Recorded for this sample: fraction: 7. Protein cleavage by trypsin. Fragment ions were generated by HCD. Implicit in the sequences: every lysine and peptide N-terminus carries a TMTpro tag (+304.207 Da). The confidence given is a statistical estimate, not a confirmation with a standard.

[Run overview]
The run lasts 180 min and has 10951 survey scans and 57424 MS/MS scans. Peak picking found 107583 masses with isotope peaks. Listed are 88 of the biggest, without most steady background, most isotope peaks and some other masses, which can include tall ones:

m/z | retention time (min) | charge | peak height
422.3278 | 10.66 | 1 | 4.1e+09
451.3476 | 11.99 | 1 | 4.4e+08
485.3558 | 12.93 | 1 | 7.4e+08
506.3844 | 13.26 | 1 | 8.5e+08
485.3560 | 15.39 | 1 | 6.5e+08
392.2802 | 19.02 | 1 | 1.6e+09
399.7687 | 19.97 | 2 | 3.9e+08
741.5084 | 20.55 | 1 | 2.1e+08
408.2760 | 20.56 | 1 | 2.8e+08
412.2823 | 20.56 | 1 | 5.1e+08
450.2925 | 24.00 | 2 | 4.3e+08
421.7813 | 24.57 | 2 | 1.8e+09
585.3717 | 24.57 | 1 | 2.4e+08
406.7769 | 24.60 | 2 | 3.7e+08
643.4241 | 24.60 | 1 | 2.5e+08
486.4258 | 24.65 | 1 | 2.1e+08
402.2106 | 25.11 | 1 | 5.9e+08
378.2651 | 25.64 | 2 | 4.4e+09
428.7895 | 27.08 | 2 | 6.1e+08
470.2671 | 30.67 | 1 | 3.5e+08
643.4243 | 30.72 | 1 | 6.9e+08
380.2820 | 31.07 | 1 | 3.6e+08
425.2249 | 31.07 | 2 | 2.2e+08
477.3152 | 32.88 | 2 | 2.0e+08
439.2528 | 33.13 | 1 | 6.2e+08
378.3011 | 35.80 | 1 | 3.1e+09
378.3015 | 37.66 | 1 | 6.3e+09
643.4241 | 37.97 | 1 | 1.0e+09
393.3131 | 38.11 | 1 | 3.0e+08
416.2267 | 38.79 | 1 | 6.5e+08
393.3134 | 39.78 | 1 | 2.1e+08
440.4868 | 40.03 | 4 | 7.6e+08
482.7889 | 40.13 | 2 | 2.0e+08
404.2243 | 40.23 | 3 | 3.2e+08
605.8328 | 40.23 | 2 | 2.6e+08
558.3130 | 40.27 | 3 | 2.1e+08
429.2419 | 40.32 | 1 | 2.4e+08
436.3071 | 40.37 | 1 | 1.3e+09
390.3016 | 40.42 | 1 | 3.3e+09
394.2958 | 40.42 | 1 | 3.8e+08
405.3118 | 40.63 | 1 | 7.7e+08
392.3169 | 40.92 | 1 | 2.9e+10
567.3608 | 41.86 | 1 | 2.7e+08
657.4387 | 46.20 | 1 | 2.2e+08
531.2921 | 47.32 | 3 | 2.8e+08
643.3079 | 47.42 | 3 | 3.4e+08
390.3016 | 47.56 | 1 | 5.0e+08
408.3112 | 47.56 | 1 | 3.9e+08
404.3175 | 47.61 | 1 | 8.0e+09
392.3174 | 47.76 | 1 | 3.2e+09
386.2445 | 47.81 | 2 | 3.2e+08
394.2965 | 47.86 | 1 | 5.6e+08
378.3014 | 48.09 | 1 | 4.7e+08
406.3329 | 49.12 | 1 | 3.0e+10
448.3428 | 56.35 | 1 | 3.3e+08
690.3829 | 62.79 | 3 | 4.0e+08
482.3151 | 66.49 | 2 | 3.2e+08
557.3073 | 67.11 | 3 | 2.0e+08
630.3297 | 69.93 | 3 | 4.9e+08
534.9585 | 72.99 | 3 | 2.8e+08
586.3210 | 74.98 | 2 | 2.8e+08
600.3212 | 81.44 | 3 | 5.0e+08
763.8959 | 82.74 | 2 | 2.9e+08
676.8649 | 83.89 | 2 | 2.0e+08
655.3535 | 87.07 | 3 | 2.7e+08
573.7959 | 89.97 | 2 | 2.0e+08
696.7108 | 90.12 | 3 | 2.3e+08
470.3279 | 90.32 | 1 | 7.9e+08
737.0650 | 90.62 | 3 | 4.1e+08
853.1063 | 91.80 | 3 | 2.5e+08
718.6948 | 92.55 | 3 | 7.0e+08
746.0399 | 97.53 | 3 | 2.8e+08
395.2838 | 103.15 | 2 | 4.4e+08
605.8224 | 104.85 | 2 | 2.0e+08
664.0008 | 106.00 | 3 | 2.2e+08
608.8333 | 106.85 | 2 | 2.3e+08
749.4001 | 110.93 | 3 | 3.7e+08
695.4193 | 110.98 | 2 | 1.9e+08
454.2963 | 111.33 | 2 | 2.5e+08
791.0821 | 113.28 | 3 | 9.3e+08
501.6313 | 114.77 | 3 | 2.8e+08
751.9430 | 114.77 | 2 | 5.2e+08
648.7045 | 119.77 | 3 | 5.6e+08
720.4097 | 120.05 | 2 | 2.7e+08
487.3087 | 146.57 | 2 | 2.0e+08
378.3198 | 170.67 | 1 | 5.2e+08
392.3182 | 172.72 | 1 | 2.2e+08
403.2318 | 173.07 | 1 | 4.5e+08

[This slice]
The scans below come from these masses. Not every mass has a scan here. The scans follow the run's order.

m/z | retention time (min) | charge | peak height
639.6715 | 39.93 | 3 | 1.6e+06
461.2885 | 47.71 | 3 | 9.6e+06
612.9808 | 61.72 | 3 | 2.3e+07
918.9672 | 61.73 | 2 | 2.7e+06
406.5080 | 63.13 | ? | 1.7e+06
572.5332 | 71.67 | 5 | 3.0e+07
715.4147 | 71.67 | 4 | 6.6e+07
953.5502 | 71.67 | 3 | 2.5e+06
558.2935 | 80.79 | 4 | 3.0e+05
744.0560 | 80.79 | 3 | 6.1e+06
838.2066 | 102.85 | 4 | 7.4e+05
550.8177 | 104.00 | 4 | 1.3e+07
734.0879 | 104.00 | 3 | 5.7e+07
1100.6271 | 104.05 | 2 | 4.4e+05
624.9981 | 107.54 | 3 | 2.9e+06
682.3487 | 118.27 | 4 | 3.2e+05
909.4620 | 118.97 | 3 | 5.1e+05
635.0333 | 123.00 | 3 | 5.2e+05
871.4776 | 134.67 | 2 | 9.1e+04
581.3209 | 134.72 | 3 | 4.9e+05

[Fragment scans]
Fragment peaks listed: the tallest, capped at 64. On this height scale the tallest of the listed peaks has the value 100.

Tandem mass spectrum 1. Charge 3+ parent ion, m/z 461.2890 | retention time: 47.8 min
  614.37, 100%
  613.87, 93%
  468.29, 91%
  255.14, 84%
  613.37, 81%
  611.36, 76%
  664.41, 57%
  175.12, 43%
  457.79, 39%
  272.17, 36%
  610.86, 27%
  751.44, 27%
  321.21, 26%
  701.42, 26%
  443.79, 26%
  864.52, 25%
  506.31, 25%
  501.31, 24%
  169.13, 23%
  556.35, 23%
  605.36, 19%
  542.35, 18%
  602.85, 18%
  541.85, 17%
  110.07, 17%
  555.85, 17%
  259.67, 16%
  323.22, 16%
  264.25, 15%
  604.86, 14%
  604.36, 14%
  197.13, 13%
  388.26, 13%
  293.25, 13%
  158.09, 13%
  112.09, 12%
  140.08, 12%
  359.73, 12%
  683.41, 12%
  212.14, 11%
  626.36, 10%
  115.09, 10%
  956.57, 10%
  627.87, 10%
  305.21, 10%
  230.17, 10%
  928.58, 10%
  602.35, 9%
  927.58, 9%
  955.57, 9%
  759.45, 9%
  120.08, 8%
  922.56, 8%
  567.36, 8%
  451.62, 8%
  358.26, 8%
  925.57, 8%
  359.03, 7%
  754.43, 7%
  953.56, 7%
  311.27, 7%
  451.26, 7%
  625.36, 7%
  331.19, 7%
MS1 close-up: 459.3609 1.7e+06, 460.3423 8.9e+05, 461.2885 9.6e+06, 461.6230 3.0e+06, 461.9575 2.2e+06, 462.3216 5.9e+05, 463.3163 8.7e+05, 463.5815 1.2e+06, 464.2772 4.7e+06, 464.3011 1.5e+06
Candidate: GRLSPVPVPR
Posterior probability: 0.99
Annotated peaks: 112.09 [Imm-R-NH3], 158.09 [y1-NH3], 175.12 [y1], 255.14 [y2-NH3], 259.67 [b2++], 272.17 [y2], 305.21 [cleaved tag], 359.73 [b4++], 451.26 [y4-NH3], 457.79 [b6++], 468.29 [y4], 501.31 [b2-NH3], 506.31 [b7++], 555.85 [b8++], 556.35 [b8++ 13C], 567.36 [y5], 664.41 [y6], 701.42 [b4-NH3], 751.44 [y7], 864.52 [y8]

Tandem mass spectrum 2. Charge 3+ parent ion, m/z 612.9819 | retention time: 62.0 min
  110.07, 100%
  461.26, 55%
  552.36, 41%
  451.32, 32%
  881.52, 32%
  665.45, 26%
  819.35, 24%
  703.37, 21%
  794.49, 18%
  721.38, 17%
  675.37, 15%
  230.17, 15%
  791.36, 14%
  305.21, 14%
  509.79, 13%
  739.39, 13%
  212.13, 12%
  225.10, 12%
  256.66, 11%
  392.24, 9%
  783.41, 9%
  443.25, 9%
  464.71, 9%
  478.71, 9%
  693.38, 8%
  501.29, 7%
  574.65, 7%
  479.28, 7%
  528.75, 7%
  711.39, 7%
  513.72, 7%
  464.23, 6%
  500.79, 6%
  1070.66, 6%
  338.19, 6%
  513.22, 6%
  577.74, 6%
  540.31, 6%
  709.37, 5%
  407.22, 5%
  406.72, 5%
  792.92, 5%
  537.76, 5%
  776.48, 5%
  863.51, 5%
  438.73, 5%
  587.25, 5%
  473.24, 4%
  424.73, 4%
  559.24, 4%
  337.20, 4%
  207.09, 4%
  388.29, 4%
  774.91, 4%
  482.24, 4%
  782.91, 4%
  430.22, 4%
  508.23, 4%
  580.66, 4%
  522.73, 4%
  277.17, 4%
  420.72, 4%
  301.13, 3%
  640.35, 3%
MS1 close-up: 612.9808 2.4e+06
Candidate: SS(ph)PYHSELTK
Posterior probability: 0.98
Annotated peaks: 110.07 [Imm-H], 207.09 [int(HS-H2O)], 225.10 [int(HS)], 301.13 [int(YH)], 305.21 [cleaved tag], 392.24 [b1], 451.32 [y1], 461.26 [b2-H3PO4], 473.24 [b6-H3PO4++], 478.71 [b5++], 500.79 [y6-H2O++], 501.29 [y6-H2O++ 13C], 509.79 [y6++], 513.22 [b6-H2O++], 513.72 [b6-H2O++ 13C], 537.76 [b7-H3PO4++], 552.36 [y2], 559.24 [b2], 577.74 [b7-H2O++], 665.45 [y3], 721.38 [b4-H3PO4], 776.48 [y4-H2O], 791.36 [a4], 794.49 [y4], 819.35 [b4], 863.51 [y5-H2O], 881.52 [y5]

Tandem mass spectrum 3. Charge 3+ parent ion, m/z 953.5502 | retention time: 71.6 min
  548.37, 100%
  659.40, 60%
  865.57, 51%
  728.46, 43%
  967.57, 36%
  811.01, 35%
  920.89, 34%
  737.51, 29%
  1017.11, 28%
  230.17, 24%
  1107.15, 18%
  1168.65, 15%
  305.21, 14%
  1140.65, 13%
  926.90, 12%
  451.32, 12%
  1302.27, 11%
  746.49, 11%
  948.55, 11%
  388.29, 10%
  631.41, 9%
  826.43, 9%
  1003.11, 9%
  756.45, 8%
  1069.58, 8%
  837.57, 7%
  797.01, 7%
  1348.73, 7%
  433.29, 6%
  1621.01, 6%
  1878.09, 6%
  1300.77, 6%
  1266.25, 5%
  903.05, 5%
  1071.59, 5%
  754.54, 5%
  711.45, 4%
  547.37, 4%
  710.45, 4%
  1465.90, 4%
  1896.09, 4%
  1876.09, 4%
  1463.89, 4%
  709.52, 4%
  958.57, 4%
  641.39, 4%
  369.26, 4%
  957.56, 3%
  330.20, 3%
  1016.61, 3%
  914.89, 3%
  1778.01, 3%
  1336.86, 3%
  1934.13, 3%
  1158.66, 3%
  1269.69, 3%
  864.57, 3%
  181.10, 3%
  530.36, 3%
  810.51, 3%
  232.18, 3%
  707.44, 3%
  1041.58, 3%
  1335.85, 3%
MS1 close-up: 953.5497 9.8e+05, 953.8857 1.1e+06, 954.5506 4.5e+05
Candidate: KQPPKEPSEVPT(ph)PK
Posterior probability: 0.99
Annotated peaks: 305.21 [cleaved tag], 369.26 [b1++], 433.29 [b2++], 451.32 [y1], 530.36 [y2-H2O], 548.37 [y2], 631.41 [y3-H3PO4], 641.39 [int(PKE-H2O)], 659.40 [int(PKE)], 709.52 [a1], 728.46 [y4-H3PO4], 737.51 [b1], 746.49 [b5++], 756.45 [int(PPKE)], 811.01 [b6++], 826.43 [y4], 837.57 [a2], 865.57 [b2], 903.05 [b8++], 920.89 [precursor-H3PO4+++], 948.55 [y12-H3PO4++], 958.57 [b9-H2O++], 967.57 [b9++], 1017.11 [b10++], 1107.15 [b12-H3PO4++], 1140.65 [y8-H3PO4], 1269.69 [y9-H3PO4], 1621.01 [b6], 1896.09 [y12-H3PO4], 1934.13 [b9]

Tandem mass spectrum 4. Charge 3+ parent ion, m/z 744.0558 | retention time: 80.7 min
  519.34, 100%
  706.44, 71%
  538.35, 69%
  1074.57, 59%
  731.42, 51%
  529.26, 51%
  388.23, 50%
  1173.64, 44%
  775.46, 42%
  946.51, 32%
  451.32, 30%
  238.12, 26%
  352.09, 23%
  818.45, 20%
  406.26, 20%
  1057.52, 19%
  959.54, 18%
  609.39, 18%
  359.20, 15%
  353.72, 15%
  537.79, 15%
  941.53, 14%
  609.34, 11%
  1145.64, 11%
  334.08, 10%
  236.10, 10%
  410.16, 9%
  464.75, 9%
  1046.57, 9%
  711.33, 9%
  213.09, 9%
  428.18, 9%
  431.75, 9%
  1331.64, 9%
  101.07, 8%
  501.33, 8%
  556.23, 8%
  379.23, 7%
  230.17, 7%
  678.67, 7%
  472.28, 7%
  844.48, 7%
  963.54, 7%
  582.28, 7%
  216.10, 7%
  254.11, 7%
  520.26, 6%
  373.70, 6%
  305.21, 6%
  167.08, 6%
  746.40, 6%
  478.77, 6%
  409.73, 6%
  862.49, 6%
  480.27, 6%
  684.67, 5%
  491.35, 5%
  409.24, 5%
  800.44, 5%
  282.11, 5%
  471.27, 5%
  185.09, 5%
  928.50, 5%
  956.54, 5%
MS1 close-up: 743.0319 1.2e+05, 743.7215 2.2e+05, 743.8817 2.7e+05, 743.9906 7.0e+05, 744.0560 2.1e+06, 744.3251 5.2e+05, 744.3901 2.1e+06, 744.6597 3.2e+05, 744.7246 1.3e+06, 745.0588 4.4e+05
Candidate: TLPDSQQVPSS(ph)PASK
Posterior probability: 0.98
Annotated peaks: 101.07 [Imm-Q], 167.08 [int(PS-H2O)], 185.09 [int(PS)], 213.09 [int(PD)], 216.10 [int(SQ)], 305.21 [cleaved tag], 334.08 [int(PSS(ph)-H2O)], 352.09 [int(PSS(ph))], 353.72 [y4++], 388.23 [y5-H3PO4++], 406.26 [b1], 428.18 [int(PDSQ)], 431.75 [y6-H3PO4++], 451.32 [y1], 480.27 [y7-H3PO4++], 491.35 [a2], 501.33 [b2-H2O], 519.34 [b2], 520.26 [y7-H2O++], 529.26 [y7++], 538.35 [y2], 556.23 [int(PDSQQ)], 609.39 [y3], 706.44 [y4], 731.42 [b4], 775.46 [y5-H3PO4], 800.44 [b5-H2O], 818.45 [b5], 862.49 [y6-H3PO4], 928.50 [b6-H2O], 946.51 [b6], 959.54 [y7-H3PO4], 1046.57 [a7], 1057.52 [y7], 1074.57 [b7], 1145.64 [a8], 1173.64 [b8]

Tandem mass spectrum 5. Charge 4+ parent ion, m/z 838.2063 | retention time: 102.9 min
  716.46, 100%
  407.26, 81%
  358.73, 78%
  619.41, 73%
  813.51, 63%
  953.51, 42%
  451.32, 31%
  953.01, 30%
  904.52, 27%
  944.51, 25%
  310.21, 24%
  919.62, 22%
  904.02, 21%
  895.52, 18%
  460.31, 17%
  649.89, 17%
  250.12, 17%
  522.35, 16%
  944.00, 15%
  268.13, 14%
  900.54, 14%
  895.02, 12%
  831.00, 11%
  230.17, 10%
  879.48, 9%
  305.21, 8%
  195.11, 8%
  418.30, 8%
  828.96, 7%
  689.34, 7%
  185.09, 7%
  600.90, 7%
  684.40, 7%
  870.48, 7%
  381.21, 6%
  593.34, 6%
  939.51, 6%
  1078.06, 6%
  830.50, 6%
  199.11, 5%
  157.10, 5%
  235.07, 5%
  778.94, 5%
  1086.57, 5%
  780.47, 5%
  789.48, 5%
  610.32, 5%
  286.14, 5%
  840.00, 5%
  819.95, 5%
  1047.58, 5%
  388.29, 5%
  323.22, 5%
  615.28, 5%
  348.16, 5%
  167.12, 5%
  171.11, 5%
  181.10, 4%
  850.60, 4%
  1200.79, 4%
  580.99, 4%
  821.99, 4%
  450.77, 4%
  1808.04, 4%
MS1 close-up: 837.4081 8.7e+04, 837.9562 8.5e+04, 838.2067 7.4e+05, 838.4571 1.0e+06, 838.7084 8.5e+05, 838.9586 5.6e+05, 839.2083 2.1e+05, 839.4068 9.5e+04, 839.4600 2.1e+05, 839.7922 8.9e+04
Candidate: LKS(ph)PALSSTTTEPTSLM(ox)SPPPAK
Posterior probability: 0.99
Annotated peaks: 157.10 [int(SP-CO)], 167.12 [int(PP-CO)], 171.11 [int(PT-CO)], 181.10 [int(PT-H2O)], 185.09 [int(SP)], 195.11 [int(PP)], 199.11 [int(PT)], 235.07 [int(M(ox)S)], 268.13 [int(PTS-H2O)], 286.14 [int(PTS)], 305.21 [cleaved tag], 310.21 [y3++], 348.16 [int(SLM(ox))], 358.73 [y4++], 407.26 [y5++], 418.30 [b1], 450.77 [y6++], 451.32 [y1], 460.31 [b3-H3PO4++], 522.35 [y2], 593.34 [b5++], 600.90 [b6-H3PO4++], 619.41 [y3], 649.89 [b6++], 684.40 [b7-H2O++], 716.46 [y4], 813.51 [y5], 828.96 [b10-H2O++], 850.60 [b2], 879.48 [b11-H2O++], 900.54 [y6], 904.02 [b12-H3PO4++], 904.52 [b12-H3PO4++ 13C], 919.62 [b3-H3PO4], 944.00 [b12-H2O++], 944.51 [b12-H2O++ 13C], 953.01 [b12++], 953.51 [b12++ 13C], 1047.58 [y7], 1086.57 [b15-H2O++], 1200.79 [b6-H3PO4]

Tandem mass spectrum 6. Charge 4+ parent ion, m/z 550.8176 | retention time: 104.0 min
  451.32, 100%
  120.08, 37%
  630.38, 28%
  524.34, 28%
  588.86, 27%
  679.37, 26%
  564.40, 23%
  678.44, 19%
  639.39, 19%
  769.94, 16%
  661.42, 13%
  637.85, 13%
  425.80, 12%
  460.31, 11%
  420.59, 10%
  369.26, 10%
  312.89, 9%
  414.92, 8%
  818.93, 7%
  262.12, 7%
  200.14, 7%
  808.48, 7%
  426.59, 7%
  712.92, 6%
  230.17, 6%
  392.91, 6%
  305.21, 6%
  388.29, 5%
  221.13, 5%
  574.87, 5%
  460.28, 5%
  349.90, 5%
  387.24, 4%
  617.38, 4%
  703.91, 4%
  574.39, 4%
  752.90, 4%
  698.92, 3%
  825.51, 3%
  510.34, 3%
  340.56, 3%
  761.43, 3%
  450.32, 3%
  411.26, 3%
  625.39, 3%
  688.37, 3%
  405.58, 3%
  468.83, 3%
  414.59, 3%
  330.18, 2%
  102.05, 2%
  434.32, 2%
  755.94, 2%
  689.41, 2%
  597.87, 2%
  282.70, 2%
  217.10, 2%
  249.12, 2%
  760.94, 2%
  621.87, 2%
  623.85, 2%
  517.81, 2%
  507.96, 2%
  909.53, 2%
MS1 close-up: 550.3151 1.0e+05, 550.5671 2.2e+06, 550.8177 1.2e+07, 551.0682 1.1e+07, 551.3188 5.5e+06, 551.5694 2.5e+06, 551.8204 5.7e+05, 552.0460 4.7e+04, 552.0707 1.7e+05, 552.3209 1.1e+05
Candidate: KLS(ph)QETFNIK
Posterior probability: 0.99
Annotated peaks: 102.05 [Imm-E], 120.08 [Imm-F], 221.13 [int(TF-CO)], 249.12 [int(TF)], 262.12 [int(FN)], 282.70 [y2++], 305.21 [cleaved tag], 369.26 [b1++], 425.80 [b2++], 451.32 [y1], 460.31 [b3-H3PO4++], 524.34 [b4-H3PO4++], 564.40 [y2], 588.86 [b5-H3PO4++], 637.85 [b5++], 639.39 [b6-H3PO4++], 661.42 [y3-NH3], 678.44 [y3], 679.37 [b6-H2O++], 688.37 [b6++], 712.92 [b7-H3PO4++], 752.90 [b7-H2O++], 769.94 [b8-H3PO4++], 808.48 [y4-NH3], 818.93 [b8++], 825.51 [y4], 909.53 [y5-NH3]

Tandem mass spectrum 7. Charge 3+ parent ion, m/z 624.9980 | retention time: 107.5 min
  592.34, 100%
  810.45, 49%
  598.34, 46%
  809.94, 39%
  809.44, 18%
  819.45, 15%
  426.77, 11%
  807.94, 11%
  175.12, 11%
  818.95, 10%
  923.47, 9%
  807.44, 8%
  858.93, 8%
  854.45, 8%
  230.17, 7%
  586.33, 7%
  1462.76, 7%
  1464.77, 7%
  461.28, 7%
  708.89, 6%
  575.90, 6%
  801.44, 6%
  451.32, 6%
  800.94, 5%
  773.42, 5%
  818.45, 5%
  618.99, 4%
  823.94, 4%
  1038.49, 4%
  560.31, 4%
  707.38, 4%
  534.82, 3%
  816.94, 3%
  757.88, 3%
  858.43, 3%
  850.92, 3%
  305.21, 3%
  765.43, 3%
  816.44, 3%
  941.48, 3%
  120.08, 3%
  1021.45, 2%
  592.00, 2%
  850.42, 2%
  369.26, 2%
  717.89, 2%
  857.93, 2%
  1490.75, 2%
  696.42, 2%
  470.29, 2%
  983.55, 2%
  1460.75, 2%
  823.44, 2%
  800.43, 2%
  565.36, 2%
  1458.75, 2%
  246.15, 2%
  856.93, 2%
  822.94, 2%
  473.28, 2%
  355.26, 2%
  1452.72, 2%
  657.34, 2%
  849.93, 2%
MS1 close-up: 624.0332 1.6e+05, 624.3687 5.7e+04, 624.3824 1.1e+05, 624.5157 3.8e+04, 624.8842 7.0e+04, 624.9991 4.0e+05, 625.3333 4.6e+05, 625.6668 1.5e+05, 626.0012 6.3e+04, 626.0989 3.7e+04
Candidate: KDS(ph)FFSNIAR
Posterior probability: 0.99
Annotated peaks: 120.08 [Imm-F], 175.12 [y1], 246.15 [y2], 305.21 [cleaved tag], 369.26 [b1++], 426.77 [b2++], 461.28 [b3-H3PO4++], 473.28 [y4], 534.82 [b4-H3PO4++], 560.31 [y5], 592.34 [precursor-H3PO4+++], 618.99 [precursor-H2O+++], 657.34 [b5++], 707.38 [y6], 708.89 [b7-H3PO4++], 757.88 [b7++], 765.43 [b8-H3PO4++], 854.45 [y7], 923.47 [y8-H3PO4], 1021.45 [y8], 1038.49 [y9-H3PO4]

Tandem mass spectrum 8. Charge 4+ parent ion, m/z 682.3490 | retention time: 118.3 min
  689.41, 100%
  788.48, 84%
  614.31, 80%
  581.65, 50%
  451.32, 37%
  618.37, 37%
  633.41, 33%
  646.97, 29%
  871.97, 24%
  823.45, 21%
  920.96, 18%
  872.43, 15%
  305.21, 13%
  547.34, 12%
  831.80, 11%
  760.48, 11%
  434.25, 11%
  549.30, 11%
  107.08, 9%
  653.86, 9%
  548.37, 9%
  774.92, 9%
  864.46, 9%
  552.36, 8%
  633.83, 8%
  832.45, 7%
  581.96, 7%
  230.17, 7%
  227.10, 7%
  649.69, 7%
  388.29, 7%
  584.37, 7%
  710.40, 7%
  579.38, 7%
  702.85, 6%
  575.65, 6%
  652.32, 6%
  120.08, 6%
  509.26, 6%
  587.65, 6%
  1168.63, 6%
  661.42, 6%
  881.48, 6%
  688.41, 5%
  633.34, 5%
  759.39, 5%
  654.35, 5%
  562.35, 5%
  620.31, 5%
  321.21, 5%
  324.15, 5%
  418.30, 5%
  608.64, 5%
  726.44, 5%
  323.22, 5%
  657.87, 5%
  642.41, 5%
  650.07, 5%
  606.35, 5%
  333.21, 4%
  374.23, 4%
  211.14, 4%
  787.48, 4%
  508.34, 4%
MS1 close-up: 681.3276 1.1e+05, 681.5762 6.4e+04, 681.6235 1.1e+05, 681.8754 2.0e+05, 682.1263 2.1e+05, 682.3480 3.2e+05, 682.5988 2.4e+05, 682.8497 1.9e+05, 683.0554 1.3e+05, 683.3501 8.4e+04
Candidate: ELAAVPPELTGS(ph)RQS(ph)FQK
Posterior probability: 0.90
Annotated peaks: 120.08 [Imm-F], 227.10 [int(PE)], 305.21 [cleaved tag], 324.15 [int(PPE)], 434.25 [b1], 451.32 [y1], 547.34 [b2], 562.35 [y2-NH3], 579.38 [y2], 618.37 [b3], 646.97 [y13+++], 652.32 [y8-H3PO4++], 661.42 [a4], 689.41 [b4], 702.85 [y9-H3PO4++], 726.44 [y3], 759.39 [y10-H3PO4++], 760.48 [a5], 788.48 [b5], 872.43 [y12-H3PO4++], 920.96 [y13-H3PO4++]

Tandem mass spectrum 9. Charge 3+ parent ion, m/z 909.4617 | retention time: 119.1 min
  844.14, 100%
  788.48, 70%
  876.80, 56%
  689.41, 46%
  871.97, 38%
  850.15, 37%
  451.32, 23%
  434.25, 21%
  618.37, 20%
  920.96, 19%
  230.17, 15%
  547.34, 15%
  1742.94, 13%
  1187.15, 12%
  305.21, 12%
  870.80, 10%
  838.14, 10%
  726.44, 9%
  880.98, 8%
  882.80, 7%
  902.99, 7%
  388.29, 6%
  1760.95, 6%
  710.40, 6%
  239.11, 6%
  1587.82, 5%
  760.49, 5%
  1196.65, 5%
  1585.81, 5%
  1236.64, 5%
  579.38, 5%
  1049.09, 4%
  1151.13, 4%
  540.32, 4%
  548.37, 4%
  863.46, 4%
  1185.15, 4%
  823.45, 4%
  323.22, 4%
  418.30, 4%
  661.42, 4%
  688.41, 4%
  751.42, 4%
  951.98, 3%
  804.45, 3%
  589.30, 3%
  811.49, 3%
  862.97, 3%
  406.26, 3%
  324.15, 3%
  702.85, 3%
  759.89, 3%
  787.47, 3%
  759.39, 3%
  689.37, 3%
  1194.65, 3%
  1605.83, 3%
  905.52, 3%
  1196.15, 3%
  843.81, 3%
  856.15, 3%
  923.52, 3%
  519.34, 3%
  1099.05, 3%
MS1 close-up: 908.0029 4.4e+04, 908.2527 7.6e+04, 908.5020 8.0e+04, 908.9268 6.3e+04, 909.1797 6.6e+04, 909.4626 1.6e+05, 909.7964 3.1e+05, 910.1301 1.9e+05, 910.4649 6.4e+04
Same neutral mass as scan 8, in a different charge state. Shared peaks include that scan's b1, b2, b3, b4, b5, y1, y2 and y3.
Candidate: ELAAVPPELTGS(ph)RQS(ph)FQK
Posterior probability: 0.75
Alternative assignments: ELAAVPPELT(ph)GSRQS(ph)FQK, 0.20
Annotated peaks (best match): 305.21 [cleaved tag], 324.15 [int(PPE)], 406.26 [a1], 434.25 [b1], 451.32 [y1], 519.34 [a2], 540.32 [y6-H3PO4++], 547.34 [b2], 579.38 [y2], 589.30 [y6++], 618.37 [b3], 661.42 [a4], 689.41 [b4], 702.85 [y9-H3PO4++], 726.44 [y3], 759.39 [y10-H3PO4++], 759.89 [y10-H3PO4++ 13C], 760.49 [a5], 788.48 [b5], 804.45 [b13-H3PO4++], 876.80 [precursor-H3PO4+++], 920.96 [y13-H3PO4++], 923.52 [y5-H3PO4], 951.98 [b15-H3PO4++]

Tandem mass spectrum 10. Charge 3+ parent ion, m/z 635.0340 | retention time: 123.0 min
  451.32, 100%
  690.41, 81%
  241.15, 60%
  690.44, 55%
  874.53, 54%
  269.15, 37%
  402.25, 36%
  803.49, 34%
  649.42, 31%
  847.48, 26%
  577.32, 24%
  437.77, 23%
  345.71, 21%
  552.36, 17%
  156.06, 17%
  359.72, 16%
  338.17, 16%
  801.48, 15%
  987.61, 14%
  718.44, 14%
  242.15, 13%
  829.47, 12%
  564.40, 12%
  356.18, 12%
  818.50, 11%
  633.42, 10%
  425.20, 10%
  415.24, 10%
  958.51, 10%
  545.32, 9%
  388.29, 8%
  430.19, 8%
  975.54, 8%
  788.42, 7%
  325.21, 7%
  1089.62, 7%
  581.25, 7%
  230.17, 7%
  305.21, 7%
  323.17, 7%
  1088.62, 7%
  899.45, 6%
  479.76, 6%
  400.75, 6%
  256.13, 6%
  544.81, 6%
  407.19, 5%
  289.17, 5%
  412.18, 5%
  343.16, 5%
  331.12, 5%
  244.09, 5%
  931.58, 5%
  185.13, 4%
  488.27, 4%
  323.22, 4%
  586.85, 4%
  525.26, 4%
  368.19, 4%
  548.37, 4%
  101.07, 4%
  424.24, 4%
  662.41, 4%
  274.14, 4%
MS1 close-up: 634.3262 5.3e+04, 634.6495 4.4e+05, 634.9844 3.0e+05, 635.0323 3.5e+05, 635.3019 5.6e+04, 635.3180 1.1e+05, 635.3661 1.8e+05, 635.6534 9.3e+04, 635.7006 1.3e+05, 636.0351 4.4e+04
Candidate: NSALIALQGS(ph)LK
Posterior probability: 0.50
Alternative assignments: NSALLALQGS(ph)LK, 0.50
Annotated peaks (best match): 101.07 [Imm-Q], 185.13 [int(AL)], 242.15 [int(LQ)], 305.21 [cleaved tag], 451.32 [y1], 488.27 [b2-H2O], 564.40 [y2], 577.32 [b3], 633.42 [y3-H3PO4], 662.41 [a4], 690.41 [b4], 690.44 [y4-H3PO4], 788.42 [y4], 803.49 [b5], 818.50 [y5-H3PO4], 874.53 [b6], 899.45 [y5-NH3], 931.58 [y6-H3PO4], 987.61 [b7]

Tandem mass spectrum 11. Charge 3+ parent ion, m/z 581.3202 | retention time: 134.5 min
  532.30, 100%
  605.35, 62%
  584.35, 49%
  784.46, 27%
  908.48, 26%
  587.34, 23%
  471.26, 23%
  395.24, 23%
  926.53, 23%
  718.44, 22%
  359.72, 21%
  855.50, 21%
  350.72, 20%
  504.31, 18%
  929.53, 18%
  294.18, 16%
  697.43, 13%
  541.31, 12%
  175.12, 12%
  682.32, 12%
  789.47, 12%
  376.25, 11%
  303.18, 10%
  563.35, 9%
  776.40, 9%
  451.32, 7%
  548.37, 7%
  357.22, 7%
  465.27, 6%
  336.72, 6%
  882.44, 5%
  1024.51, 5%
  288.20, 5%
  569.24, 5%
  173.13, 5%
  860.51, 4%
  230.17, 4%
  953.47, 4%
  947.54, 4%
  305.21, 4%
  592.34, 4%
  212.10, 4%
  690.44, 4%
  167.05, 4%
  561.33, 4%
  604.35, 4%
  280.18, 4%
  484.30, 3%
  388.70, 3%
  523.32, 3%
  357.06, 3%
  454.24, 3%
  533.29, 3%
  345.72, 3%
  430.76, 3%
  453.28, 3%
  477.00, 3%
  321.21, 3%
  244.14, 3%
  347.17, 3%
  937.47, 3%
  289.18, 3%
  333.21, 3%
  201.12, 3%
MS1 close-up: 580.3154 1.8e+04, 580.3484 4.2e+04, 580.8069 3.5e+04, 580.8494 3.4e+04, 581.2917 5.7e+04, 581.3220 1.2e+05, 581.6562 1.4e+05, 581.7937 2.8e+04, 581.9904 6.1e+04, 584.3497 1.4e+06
Candidate: AQTLAASILNIS(ph)R
Posterior probability: 0.99
Annotated peaks: 173.13 [int(SI-CO)], 175.12 [y1], 201.12 [int(SI)], 244.14 [y2-H3PO4], 305.21 [cleaved tag], 357.22 [y3-H3PO4], 376.25 [b1], 471.26 [y4-H3PO4], 504.31 [b2], 569.24 [y4], 584.35 [y5-H3PO4], 587.34 [b3-H2O], 605.35 [b3], 682.32 [y5], 690.44 [a4], 697.43 [y6-H3PO4], 718.44 [b4], 784.46 [y7-H3PO4], 789.47 [b5], 855.50 [y8-H3PO4], 860.51 [b6], 882.44 [y7], 926.53 [y9-H3PO4], 929.53 [b7-H2O], 947.54 [b7], 953.47 [y8], 1024.51 [y9]

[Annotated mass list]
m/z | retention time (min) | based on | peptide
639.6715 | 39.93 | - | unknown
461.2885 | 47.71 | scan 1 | GRLSPVPVPR
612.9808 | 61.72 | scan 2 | SS(ph)PYHSELTK
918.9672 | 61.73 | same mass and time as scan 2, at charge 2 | SS(ph)PYHSELTK
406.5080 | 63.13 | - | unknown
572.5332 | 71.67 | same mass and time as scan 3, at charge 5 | KQPPKEPSEVPT(ph)PK
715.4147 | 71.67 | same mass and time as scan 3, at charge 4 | KQPPKEPSEVPT(ph)PK
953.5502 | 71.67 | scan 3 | KQPPKEPSEVPT(ph)PK
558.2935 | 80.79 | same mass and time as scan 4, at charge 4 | TLPDSQQVPSS(ph)PASK
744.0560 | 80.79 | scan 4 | TLPDSQQVPSS(ph)PASK
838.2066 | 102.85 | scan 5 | LKS(ph)PALSSTTTEPTSLM(ox)SPPPAK
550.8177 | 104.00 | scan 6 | KLS(ph)QETFNIK
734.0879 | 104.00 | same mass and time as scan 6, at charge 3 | KLS(ph)QETFNIK
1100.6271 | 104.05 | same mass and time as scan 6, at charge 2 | KLS(ph)QETFNIK
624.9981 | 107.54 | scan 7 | KDS(ph)FFSNIAR
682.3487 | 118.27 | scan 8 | ELAAVPPELTGS(ph)RQS(ph)FQK
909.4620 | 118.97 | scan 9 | ELAAVPPELTGS(ph)RQS(ph)FQK (site uncertain)
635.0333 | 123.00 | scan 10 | NSALIALQGS(ph)LK (I or L uncertain)
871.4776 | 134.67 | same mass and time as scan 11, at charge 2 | AQTLAASILNIS(ph)R
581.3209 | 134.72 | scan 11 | AQTLAASILNIS(ph)R